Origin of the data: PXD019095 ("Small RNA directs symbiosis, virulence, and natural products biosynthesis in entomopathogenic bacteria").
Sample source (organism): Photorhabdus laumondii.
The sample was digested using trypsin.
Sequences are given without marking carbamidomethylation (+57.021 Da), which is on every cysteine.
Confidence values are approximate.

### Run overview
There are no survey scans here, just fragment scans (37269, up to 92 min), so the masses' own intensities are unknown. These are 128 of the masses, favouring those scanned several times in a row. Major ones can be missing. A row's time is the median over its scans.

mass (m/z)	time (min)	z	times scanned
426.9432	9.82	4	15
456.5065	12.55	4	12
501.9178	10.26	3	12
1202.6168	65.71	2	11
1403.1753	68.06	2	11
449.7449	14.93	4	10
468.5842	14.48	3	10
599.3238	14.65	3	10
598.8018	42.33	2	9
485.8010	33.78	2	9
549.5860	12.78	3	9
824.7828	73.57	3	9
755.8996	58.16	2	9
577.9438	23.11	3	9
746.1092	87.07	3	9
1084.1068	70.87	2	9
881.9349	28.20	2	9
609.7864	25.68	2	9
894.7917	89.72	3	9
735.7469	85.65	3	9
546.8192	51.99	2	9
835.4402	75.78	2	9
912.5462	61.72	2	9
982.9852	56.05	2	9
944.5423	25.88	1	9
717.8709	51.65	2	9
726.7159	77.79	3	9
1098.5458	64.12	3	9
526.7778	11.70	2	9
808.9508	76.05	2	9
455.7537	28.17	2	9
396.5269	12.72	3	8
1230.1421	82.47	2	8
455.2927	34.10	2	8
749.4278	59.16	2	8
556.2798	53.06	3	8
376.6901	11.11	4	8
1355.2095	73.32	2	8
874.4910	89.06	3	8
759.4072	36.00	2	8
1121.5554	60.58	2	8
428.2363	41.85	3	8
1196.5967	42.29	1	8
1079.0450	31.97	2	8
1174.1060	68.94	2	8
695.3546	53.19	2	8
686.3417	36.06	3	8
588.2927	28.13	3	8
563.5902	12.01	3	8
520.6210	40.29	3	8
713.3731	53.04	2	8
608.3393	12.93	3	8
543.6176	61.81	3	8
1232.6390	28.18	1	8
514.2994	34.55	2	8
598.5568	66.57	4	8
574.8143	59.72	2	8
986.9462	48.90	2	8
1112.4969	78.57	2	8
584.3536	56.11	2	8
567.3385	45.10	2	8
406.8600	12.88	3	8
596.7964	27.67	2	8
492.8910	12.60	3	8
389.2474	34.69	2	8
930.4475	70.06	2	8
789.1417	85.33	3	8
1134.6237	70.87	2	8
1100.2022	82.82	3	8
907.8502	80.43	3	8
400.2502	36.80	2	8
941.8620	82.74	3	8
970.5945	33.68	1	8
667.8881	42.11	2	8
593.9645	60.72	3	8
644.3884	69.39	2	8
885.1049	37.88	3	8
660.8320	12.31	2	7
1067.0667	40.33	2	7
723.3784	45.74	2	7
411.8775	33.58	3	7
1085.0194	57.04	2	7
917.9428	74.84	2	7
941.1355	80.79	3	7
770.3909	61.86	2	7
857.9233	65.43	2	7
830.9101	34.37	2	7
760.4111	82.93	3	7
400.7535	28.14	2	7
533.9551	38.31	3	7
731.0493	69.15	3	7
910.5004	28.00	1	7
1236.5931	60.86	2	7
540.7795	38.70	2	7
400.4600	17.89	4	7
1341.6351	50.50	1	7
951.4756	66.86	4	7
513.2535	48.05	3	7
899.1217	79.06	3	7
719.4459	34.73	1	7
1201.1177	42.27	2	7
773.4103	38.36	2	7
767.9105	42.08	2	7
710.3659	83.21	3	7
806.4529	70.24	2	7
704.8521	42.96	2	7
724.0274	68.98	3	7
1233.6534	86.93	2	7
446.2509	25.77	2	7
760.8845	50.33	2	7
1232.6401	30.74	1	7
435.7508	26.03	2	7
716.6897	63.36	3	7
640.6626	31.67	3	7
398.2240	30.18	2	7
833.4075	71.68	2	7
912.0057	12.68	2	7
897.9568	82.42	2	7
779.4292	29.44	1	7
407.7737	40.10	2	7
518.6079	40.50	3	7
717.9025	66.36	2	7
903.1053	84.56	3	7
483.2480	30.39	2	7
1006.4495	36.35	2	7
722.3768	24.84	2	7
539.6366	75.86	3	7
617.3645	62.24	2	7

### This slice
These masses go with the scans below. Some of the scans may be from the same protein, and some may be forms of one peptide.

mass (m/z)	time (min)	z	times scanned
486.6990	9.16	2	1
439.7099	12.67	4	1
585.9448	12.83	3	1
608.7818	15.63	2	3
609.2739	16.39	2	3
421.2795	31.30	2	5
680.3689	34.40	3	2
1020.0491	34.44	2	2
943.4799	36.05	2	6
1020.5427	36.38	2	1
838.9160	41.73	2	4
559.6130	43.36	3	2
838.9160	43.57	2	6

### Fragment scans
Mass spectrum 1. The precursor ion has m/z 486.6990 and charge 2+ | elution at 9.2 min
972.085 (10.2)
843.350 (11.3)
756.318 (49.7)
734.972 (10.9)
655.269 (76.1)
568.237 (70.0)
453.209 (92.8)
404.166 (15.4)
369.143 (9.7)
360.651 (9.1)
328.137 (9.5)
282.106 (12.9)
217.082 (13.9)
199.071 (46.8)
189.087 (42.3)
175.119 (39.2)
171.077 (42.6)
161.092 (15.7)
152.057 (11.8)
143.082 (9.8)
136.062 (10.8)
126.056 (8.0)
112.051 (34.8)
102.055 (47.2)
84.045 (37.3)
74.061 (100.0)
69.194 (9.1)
Peak labels: Imm-T = 74.061; Imm-E-H2O = 84.045; a1 = 102.055; y1 = 175.119; a2 = 189.087; b2-H2O = 199.071; b2 = 217.082; y5++ = 328.137; y3 = 453.209; y4 = 568.237; y5 = 655.269; y6 = 756.318; y7 = 843.350
Leading candidate: ESTSDYDR
Chance of being right: 99%
Not ruled out: none
Source protein: Chaperonin GroEL (groEL, Q7MAZ7)

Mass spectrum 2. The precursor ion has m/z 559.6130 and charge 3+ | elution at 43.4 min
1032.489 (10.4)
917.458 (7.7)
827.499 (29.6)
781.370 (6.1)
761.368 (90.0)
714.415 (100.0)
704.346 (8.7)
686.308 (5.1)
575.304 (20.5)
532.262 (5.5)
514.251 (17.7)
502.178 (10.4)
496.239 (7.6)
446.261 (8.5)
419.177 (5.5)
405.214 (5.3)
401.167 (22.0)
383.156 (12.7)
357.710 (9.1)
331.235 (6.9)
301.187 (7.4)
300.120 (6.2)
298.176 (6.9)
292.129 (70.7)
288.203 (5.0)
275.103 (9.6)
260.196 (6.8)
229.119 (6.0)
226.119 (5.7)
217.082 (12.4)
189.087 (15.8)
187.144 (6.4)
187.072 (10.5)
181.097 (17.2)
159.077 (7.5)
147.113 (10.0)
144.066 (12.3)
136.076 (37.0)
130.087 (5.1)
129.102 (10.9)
Peak labels: y1-H2O = 129.102; y1-NH3 = 130.087; y1 = 147.113; a2 = 189.087; b2 = 217.082; y2 = 260.196; b3-H2O = 300.120; y3 = 331.235; b4-H2O = 401.167; b4 = 419.177; y4 = 446.261; b5-H2O = 514.251; b5 = 532.262; y5 = 575.304; y6 = 704.346; y7 = 761.368; y9 = 917.458; y10 = 1032.489
Leading candidate: DTTTIIDGVGEEDAIK
Chance of being right: 99%
Not ruled out: none
Source protein: Chaperonin GroEL (groEL, Q7MAZ7)

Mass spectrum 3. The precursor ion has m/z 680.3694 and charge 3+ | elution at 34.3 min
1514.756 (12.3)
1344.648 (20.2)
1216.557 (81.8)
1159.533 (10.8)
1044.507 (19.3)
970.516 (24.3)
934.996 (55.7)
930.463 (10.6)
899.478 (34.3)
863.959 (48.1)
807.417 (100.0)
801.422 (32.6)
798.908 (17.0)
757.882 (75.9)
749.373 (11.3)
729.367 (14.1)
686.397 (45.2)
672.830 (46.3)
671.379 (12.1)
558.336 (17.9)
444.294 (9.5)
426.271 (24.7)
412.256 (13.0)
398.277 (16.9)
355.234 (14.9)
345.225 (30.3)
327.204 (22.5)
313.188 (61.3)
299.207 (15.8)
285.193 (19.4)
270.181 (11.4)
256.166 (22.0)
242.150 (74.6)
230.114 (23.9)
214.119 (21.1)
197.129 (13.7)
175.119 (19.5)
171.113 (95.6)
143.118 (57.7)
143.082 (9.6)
Peak labels: AA internal = 143.082; a2 = 143.118; b2 = 171.113; y1 = 175.119; NV internal = 214.119; b3 = 242.150; AAI internal = 256.166; IVG internal = 270.181; a4 = 285.193; GLK internal = 299.207; b4 = 313.188; AAAI internal = 327.204; y3 = 345.225; AAIV internal = 355.234; a5 = 398.277; b5 = 426.271; y4 = 444.294; y5 = 558.336; y12++ = 672.830; y6 = 686.397; y13++ = 729.367; y14-NH3++ = 749.373; y14++ = 757.882; y15-NH3++ = 798.908; y7 = 801.422; y15++ = 807.417; y16++ = 863.959; y17++ = 899.478; y8 = 930.463; y18++ = 934.996; y19++ = 970.516; y9 = 1044.507; y10 = 1159.533; y11 = 1216.557; y12 = 1344.648; y14 = 1514.756
Leading candidate: VAAAIVGLKGDNEDQNVGIR
Chance of being right: 99%
Not ruled out: none
Source protein: Chaperonin GroEL (groEL, Q7MAZ7)

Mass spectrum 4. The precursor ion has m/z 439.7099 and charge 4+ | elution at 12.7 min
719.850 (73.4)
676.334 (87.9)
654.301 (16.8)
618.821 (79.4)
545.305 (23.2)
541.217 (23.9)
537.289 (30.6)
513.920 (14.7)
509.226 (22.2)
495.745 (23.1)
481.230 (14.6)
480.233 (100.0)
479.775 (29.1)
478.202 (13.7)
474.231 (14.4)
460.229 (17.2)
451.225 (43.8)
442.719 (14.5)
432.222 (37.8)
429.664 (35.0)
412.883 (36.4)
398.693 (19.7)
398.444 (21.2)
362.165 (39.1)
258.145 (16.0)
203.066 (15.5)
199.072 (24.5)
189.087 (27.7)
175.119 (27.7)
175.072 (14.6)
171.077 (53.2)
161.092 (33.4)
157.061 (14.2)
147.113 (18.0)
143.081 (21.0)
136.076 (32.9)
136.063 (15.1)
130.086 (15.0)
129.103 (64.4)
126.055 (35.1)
Peak labels: Imm-Y = 136.076; SD-CO internal = 175.072; y1 = 175.119; a2 = 189.087; b2-H2O = 199.072; SD internal = 203.066; EK internal = 258.145; y9+++ = 412.883; y3 = 432.222; y10+++ = 451.225; y7++ = 479.775; y11+++ = 480.233; y12+++ = 513.920; y8++ = 537.289; y4 = 545.305; y9++ = 618.821; y10++ = 676.334; y11++ = 719.850
Leading candidate: ESTSDYDREKLQER
Chance of being right: 99%
Not ruled out: none
Source protein: Chaperonin GroEL (groEL, Q7MAZ7)

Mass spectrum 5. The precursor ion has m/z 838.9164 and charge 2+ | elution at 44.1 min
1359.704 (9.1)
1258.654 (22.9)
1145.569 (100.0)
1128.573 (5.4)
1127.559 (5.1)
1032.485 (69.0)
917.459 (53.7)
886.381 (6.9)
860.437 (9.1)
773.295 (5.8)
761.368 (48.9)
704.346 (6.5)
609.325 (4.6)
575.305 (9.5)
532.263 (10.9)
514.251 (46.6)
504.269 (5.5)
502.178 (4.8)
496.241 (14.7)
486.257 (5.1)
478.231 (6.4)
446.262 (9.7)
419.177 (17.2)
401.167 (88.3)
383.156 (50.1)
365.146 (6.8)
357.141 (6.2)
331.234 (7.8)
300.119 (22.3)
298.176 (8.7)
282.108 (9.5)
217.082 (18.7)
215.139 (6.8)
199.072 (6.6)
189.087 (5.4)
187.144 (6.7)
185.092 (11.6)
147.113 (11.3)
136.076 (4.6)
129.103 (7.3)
The same neutral mass as scan 2, in a different charge state. The peaks in common include scan 2's y1, y3, y4, y5, y6, y7, y9 and y10.
Peak labels: y1-H2O = 129.103; y1 = 147.113; TI-CO internal = 187.144; a2 = 189.087; b2-H2O = 199.072; TI internal = 215.139; b2 = 217.082; b3-H2O = 300.119; y3 = 331.234; b4-H2O = 401.167; b4 = 419.177; y4 = 446.262; a5 = 504.269; b5-H2O = 514.251; b5 = 532.263; y5 = 575.305; y6 = 704.346; y7 = 761.368; y8 = 860.437; y9 = 917.459; y10 = 1032.485; y11-H2O = 1127.559; y11-H2O isotope = 1128.573; y11 = 1145.569; y12 = 1258.654; y13 = 1359.704
Leading candidate: DTTTIIDGVGEEDAIK
Chance of being right: 99%
Not ruled out: none
Source protein: Chaperonin GroEL (groEL, Q7MAZ7)

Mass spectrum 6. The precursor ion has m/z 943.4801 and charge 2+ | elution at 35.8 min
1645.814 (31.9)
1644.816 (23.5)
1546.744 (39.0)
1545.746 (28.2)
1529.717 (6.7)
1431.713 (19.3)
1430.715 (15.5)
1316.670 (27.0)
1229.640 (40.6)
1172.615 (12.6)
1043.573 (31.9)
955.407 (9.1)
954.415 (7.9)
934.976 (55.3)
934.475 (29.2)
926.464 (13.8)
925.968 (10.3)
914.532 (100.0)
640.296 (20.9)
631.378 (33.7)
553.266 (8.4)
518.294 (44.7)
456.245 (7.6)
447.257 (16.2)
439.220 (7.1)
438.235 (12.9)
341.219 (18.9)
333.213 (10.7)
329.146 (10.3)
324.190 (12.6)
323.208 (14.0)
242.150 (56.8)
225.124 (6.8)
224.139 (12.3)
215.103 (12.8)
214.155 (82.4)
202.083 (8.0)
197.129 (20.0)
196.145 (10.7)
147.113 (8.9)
Peak labels: y1 = 147.113; NS internal = 202.083; a2 = 214.155; VD internal = 215.103; b2-H2O = 224.139; b2-NH3 = 225.124; b2 = 242.150; b3-H2O = 323.208; b3-NH3 = 324.190; VDN internal = 329.146; y3 = 333.213; b3 = 341.219; b4-H2O = 438.235; b4-NH3 = 439.220; y4 = 447.257; b4 = 456.245; y5 = 518.294; b5-NH3 = 553.266; y6 = 631.378; b6-NH3 = 640.296; y9 = 914.532; p-H2O++ = 934.475; p-NH3++ = 934.976; b9-H2O = 954.415; b9-NH3 = 955.407; y10 = 1043.573; y11 = 1172.615; y12 = 1229.640; y13 = 1316.670; y14 = 1430.715; y14 isotope = 1431.713; y15 = 1545.746; y15 isotope = 1546.744; y16 = 1644.816; y16 isotope = 1645.814
Leading candidate: QIVDNSGEEPSVIANSVK
Chance of being right: 99%
Not ruled out: none
Source protein: Chaperonin GroEL (groEL, Q7MAZ7)

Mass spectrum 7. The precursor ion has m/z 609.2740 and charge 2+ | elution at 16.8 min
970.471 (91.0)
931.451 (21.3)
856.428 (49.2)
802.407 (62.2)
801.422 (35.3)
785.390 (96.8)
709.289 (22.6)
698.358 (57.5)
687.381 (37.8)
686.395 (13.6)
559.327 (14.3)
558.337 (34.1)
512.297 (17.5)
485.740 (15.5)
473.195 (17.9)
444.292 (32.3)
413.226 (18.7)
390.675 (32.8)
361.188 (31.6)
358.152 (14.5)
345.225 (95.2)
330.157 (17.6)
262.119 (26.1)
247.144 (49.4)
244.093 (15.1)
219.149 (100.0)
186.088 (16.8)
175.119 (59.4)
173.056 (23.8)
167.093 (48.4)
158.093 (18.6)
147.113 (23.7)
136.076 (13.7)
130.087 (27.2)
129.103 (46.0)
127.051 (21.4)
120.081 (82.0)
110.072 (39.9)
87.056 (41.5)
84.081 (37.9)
Compared with scan 3, the neutral mass is about 821.55 Da lighter. The peaks in common include that scan's y1, y3 and y4.
Peak labels: Imm-N = 87.056; y1-NH3 = 158.093; b2 = 173.056; y1 = 175.119; y3 = 345.225; y4 = 444.292; y5 = 559.327; y6 = 687.381; y7 = 802.407; y8 = 931.451
Leading candidate: GDNEDQN[Deamidated]VGIR
Chance of being right: 75%
Not ruled out: GDNEDQ[Deamidated]NVGIR, probability 20%; GDN[Deamidated]EDQNVGIR, probability 5%
Same sequence; the site is what is uncertain.
Source protein: Chaperonin GroEL (groEL, Q7MAZ7)

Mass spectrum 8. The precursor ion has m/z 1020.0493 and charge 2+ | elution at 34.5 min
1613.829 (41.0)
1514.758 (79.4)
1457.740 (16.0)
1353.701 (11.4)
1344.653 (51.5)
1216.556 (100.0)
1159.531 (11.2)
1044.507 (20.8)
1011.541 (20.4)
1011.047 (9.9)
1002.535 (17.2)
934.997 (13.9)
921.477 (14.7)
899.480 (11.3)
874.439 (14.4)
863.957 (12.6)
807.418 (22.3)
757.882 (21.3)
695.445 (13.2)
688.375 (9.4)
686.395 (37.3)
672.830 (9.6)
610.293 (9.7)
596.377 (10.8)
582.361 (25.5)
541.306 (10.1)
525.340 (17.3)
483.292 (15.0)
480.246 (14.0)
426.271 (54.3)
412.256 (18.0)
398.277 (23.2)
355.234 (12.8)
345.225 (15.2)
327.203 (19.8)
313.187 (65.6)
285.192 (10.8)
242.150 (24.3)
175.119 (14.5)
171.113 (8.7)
Same neutral mass as scan 3, at another charge and at about the same time. Shared peaks include that scan's y12, y12++, y14, y14++, y15++, y16++, y17++ and y18++.
Peak labels: b2 = 171.113; y1 = 175.119; b3 = 242.150; a4 = 285.192; b4 = 313.187; AAAI internal = 327.203; y3 = 345.225; AAIV internal = 355.234; a5 = 398.277; b5 = 426.271; b6 = 525.340; y5-NH3 = 541.306; b7 = 582.361; y12++ = 672.830; y6 = 686.395; b8 = 695.445; y14++ = 757.882; y15++ = 807.418; y16++ = 863.957; y17++ = 899.480; y18++ = 934.997; p-H2O++ = 1011.047; p-NH3++ = 1011.541; y9 = 1044.507; y10 = 1159.531; y11 = 1216.556; y12 = 1344.653; b14 = 1353.701; y13 = 1457.740; y14 = 1514.758; y15 = 1613.829
Leading candidate: VAAAIVGLKGDNEDQNVGIR
Chance of being right: 99%
Not ruled out: none
Source protein: Chaperonin GroEL (groEL, Q7MAZ7)

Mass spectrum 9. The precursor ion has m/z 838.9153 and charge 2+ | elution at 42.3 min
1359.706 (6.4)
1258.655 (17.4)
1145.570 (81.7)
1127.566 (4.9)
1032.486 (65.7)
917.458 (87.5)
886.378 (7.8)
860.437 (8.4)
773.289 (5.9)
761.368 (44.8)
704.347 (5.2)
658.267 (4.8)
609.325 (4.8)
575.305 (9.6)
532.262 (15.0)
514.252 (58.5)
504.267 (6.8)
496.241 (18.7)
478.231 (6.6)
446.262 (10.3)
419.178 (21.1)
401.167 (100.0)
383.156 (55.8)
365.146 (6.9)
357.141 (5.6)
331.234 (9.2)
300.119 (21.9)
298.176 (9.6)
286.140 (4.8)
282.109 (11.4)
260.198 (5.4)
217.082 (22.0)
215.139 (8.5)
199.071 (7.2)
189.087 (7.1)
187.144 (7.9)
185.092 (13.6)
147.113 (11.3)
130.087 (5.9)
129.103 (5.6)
Same neutral mass as scan 2, at another charge. Recurring here: scan 2's y2, y3, y4, y5, y6, y7, y9 and y10.
Peak labels: y1-H2O = 129.103; y1-NH3 = 130.087; y1 = 147.113; TI-CO internal = 187.144; a2 = 189.087; b2-H2O = 199.071; TI internal = 215.139; b2 = 217.082; y2 = 260.198; IDG internal = 286.140; b3-H2O = 300.119; y3 = 331.234; b4-H2O = 401.167; b4 = 419.178; y4 = 446.262; a5 = 504.267; b5-H2O = 514.252; b5 = 532.262; y5 = 575.305; y6 = 704.347; y7 = 761.368; y8 = 860.437; y9 = 917.458; y10 = 1032.486; y11-H2O = 1127.566; y11 = 1145.570; y12 = 1258.655; y13 = 1359.706
Leading candidate: DTTTIIDGVGEEDAIK
Chance of being right: 99%
Not ruled out: none
Source protein: Chaperonin GroEL (groEL, Q7MAZ7)

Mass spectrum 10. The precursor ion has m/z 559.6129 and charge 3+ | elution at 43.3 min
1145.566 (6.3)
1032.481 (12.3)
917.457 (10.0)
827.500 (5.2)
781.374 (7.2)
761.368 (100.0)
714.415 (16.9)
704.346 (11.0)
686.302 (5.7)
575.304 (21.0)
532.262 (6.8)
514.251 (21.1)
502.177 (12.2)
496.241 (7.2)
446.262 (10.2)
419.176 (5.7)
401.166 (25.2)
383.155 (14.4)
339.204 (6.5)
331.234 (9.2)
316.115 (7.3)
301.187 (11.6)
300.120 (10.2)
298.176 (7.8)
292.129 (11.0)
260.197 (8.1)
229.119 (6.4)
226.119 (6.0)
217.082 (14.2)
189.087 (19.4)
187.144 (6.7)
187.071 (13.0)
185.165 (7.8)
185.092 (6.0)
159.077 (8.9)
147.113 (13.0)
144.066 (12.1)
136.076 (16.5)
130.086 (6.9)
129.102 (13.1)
The same precursor as scan 2 and at about the same time. The peaks in common include that scan's y2, y3, y4, y5, y6, y7, y9 and y10.
Peak labels: y1-H2O = 129.102; y1-NH3 = 130.086; y1 = 147.113; GE-CO internal = 159.077; GE internal = 187.071; a2 = 189.087; b2 = 217.082; ID internal = 229.119; y2 = 260.197; b3-H2O = 300.120; GEE internal = 316.115; y3 = 331.234; b4-H2O = 401.166; b4 = 419.176; y4 = 446.262; b5-H2O = 514.251; b5 = 532.262; y5 = 575.304; y6 = 704.346; y7 = 761.368; y9 = 917.457; y10 = 1032.481; y11 = 1145.566
Leading candidate: DTTTIIDGVGEEDAIK
Chance of being right: 99%
Not ruled out: none
Source protein: Chaperonin GroEL (groEL, Q7MAZ7)

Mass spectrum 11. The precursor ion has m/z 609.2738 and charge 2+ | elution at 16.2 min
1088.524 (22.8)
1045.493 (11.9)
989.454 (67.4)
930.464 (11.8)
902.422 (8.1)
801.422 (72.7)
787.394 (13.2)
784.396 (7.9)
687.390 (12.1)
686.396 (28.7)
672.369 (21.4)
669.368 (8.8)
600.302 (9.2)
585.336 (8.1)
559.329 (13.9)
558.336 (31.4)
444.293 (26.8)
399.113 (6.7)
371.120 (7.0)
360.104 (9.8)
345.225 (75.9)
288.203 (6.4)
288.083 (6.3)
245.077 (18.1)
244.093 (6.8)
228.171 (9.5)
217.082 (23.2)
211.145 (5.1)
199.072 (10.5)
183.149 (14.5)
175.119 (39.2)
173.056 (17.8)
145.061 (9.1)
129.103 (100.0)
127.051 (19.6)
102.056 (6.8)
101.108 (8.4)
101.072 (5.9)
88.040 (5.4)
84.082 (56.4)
Against scan 8, the neutral mass is about 821.55 Da lighter. Recurring here: scan 8's y1, y3 and y6.
Peak labels: Imm-D = 88.040; Imm-Q = 101.072; Imm-E = 102.056; a2 = 145.061; b2 = 173.056; y1 = 175.119; N[Deamidated]E-CO internal = 217.082; DQ internal = 244.093; N[Deamidated]E internal = 245.077; b3 = 288.083; y2 = 288.203; y3 = 345.225; DN[Deamidated]E internal = 360.104; b4-H2O = 399.113; y4 = 444.293; y5 = 558.336; y6-NH3 = 669.368; y6 = 686.396; y6 isotope = 687.390; y7-NH3 = 784.396; y7 = 801.422; y8 = 930.464; y9 = 1045.493
Leading candidate: GDN[Deamidated]EDQNVGIR
Chance of being right: 99%
Not ruled out: none
Source protein: Chaperonin GroEL (groEL, Q7MAZ7)

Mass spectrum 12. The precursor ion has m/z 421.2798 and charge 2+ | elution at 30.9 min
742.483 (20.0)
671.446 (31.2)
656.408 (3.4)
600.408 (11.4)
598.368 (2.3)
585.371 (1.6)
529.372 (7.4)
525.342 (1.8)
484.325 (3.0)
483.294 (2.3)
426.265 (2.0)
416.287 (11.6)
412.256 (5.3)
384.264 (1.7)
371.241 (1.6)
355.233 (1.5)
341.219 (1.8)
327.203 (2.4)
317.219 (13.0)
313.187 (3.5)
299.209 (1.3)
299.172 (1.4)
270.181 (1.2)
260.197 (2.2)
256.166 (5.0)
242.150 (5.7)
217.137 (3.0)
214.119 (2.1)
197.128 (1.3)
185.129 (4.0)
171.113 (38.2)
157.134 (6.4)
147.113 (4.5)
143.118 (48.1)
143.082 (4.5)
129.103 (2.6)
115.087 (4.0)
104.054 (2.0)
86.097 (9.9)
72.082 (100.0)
Compared with scan 8, this peptide measures about 1197.54 Da lighter. Recurring here: that scan's b2, b3, b4 and b6. Moved by the same mass: that scan's y12 to 147.113 (y1 here), y13 to 260.197 (y2 here), y14 to 317.219 (y3 here), y15 to 416.287 (y4 here).
Peak labels: Imm-V = 72.082; Imm-L/I = 86.097; AA-CO internal = 115.087; y1-H2O = 129.103; AA internal = 143.082; a2 = 143.118; y1 = 147.113; b2 = 171.113; AAA internal = 214.119; b3 = 242.150; y2 = 260.197; IVG internal = 270.181; y3-H2O = 299.209; b4 = 313.187; y3 = 317.219; AAAI internal = 327.203; AIVG internal = 341.219; AAIV internal = 355.233; y4 = 416.287; b6 = 525.342; y5 = 529.372; y6 = 600.408; y7 = 671.446; y8 = 742.483
Leading candidate: VAAAIVGLK
Chance of being right: 99%
Not ruled out: none
Source protein: Chaperonin GroEL (groEL, Q7MAZ7)
Likely also present: ALATLPVR, charge 2, m/z 420.77; its peaks: b2 = 185.129; b3 = 256.166; y3 = 371.241; y4 = 484.325; y5 = 585.371; y6 = 656.408

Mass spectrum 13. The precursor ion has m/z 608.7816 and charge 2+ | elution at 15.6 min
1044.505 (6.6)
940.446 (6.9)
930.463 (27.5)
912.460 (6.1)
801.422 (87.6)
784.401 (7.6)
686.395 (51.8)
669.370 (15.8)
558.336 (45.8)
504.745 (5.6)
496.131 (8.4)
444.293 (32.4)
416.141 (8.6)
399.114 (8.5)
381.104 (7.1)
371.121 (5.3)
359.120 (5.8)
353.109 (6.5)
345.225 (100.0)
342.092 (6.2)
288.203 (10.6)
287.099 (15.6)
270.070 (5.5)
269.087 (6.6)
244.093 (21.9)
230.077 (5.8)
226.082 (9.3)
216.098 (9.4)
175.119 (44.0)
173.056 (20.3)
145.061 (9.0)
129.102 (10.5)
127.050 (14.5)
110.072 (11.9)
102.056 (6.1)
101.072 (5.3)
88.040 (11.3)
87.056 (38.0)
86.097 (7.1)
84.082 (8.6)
Against scan 11, the neutral mass is about 0.98 Da lighter. Recurring here: scan 11's y1, y2, y3, y4, y5, y6, y7 and y8. Moved by the same mass: scan 11's b3 to 287.099, y9 to 1044.505.
Peak labels: Imm-L/I = 86.097; Imm-N = 87.056; Imm-D = 88.040; Imm-Q = 101.072; Imm-E = 102.056; a2 = 145.061; b2 = 173.056; y1 = 175.119; NE-CO internal = 216.098; NE-H2O internal = 226.082; DN internal = 230.077; NE internal = 244.093; b3-H2O = 269.087; b3-NH3 = 270.070; b3 = 287.099; y2 = 288.203; y3 = 345.225; DNE internal = 359.120; b4-NH3 = 399.114; b4 = 416.141; y4 = 444.293; y5 = 558.336; y6-NH3 = 669.370; y6 = 686.395; y7-NH3 = 784.401; y7 = 801.422; y8-H2O = 912.460; y8 = 930.463; y9 = 1044.505
Leading candidate: GDNEDQNVGIR
Chance of being right: 99%
Not ruled out: none
Source protein: Chaperonin GroEL (groEL, Q7MAZ7)

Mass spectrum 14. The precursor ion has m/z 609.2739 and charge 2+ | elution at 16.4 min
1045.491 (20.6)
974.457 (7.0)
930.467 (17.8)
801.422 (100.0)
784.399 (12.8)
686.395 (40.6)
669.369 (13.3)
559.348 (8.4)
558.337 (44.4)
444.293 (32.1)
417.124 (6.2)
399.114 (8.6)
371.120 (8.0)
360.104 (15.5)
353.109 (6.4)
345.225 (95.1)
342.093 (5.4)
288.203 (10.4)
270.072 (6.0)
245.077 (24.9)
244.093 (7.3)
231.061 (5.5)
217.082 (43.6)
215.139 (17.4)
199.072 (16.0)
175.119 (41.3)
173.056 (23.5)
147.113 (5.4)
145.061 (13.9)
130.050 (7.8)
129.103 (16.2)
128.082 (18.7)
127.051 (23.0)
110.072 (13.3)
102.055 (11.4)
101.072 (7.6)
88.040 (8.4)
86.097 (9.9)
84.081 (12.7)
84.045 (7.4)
The same precursor as scan 11 and at about the same time. Recurring here: that scan's y2, y3, y4, y5, y6, y7, y8 and y9.
Peak labels: Imm-E-H2O = 84.045; Imm-L/I = 86.097; Imm-D = 88.040; Imm-Q = 101.072; Imm-E = 102.055; a2 = 145.061; b2 = 173.056; y1 = 175.119; N[Deamidated]E-CO internal = 217.082; DN[Deamidated] internal = 231.061; DQ internal = 244.093; N[Deamidated]E internal = 245.077; b3-H2O = 270.072; y2 = 288.203; DN[Deamidated]E-H2O internal = 342.093; y3 = 345.225; DN[Deamidated]E internal = 360.104; b4-H2O = 399.114; b4 = 417.124; y4 = 444.293; y5 = 558.337; y5 isotope = 559.348; y6-NH3 = 669.369; y6 = 686.395; y7-NH3 = 784.399; y7 = 801.422; y8 = 930.467; y9 = 1045.491
Leading candidate: GDN[Deamidated]EDQNVGIR
Chance of being right: 99%
Not ruled out: none
Source protein: Chaperonin GroEL (groEL, Q7MAZ7)

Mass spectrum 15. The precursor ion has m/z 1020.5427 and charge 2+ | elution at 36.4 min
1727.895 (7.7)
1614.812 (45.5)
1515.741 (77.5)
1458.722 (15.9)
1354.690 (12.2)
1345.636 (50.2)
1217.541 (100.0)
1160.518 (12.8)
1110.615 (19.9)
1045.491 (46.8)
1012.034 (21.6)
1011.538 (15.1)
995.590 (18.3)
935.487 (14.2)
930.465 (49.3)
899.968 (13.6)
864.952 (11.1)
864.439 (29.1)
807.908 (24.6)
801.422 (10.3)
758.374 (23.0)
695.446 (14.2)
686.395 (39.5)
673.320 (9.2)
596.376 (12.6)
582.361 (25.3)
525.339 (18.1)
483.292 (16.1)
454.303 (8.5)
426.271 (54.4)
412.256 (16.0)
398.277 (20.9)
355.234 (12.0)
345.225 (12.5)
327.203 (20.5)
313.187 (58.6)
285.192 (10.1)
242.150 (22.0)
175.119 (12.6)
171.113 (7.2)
Compared with scan 3, this peptide measures about 0.98 Da heavier. Shared peaks include scan 3's b3, b4, b5, y1, y3, y6, y7 and y8. Moved by the same mass, divided by the ion's charge: that scan's y9 to 1045.491, y10 to 1160.518, y11 to 1217.541, y12 to 1345.636, y12++ to 673.320.
Peak labels: b2 = 171.113; y1 = 175.119; b3 = 242.150; a4 = 285.192; b4 = 313.187; AAAI internal = 327.203; y3 = 345.225; AAIV internal = 355.234; a5 = 398.277; b5 = 426.271; b6 = 525.339; b7 = 582.361; y12++ = 673.320; y6 = 686.395; b8 = 695.446; y14++ = 758.374; y7 = 801.422; y15++ = 807.908; y17++ = 899.968; y8 = 930.465; y18++ = 935.487; b11 = 995.590; p-H2O++ = 1011.538; p-NH3++ = 1012.034; y9 = 1045.491; b12 = 1110.615; y10 = 1160.518; y11 = 1217.541; y12 = 1345.636; b14 = 1354.690; y13 = 1458.722; y14 = 1515.741; y15 = 1614.812; y16 = 1727.895
Leading candidate: VAAAIVGLKGDN[Deamidated]EDQNVGIR
Chance of being right: 99%
Not ruled out: none
Source protein: Chaperonin GroEL (groEL, Q7MAZ7)

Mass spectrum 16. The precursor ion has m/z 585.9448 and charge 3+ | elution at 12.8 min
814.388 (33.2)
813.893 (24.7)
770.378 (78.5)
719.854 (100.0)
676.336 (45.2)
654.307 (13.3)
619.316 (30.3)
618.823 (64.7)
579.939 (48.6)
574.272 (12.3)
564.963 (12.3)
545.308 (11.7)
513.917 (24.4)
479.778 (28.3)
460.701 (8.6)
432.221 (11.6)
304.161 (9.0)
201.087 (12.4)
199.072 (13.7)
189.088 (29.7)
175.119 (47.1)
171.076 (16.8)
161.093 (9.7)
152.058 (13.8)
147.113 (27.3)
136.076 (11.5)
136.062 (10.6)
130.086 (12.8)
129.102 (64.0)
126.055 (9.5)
The same neutral mass as scan 4, in a different charge state and at about the same time. The peaks in common include scan 4's y1, y3, y4, y7++, y9++, y10++, y11++ and y12+++.
Peak labels: Imm-Y = 136.076; y1 = 175.119; a2 = 189.088; b2-H2O = 199.072; y2 = 304.161; y3 = 432.221; y7++ = 479.778; y12+++ = 513.917; y4 = 545.308; p-H2O+++ = 579.939; y9++ = 618.823; y9++ isotope = 619.316; y10++ = 676.336; y11++ = 719.854; y12++ = 770.378; y13++ = 813.893; y13++ isotope = 814.388
Leading candidate: ESTSDYDREKLQER
Chance of being right: 99%
Not ruled out: none
Source protein: Chaperonin GroEL (groEL, Q7MAZ7)

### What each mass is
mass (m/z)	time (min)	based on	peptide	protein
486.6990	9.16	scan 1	ESTSDYDR	groEL
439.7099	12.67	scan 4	ESTSDYDREKLQER	groEL
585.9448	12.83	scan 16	ESTSDYDREKLQER	groEL
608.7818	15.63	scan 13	GDNEDQNVGIR	groEL
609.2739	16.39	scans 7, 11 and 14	GDN[Deamidated]EDQNVGIR	groEL
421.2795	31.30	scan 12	VAAAIVGLK	groEL
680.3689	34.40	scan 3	VAAAIVGLKGDNEDQNVGIR	groEL
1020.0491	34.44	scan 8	VAAAIVGLKGDNEDQNVGIR	groEL
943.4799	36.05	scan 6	QIVDNSGEEPSVIANSVK	groEL
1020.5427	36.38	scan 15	VAAAIVGLKGDN[Deamidated]EDQNVGIR	groEL
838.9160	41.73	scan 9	DTTTIIDGVGEEDAIK	groEL
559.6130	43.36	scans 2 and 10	DTTTIIDGVGEEDAIK	groEL
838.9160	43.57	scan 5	DTTTIIDGVGEEDAIK	groEL

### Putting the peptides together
- Scans 1, 2, 3, 4, 5, 6, 7, 8, 9, 10, 11, 12, 13, 14, 15 and 16: 7 peptides of Chaperonin GroEL (groEL, Q7MAZ7). These scans cover residues 328-343, 355-368, 422-441 and 453-470 of its 548 residues.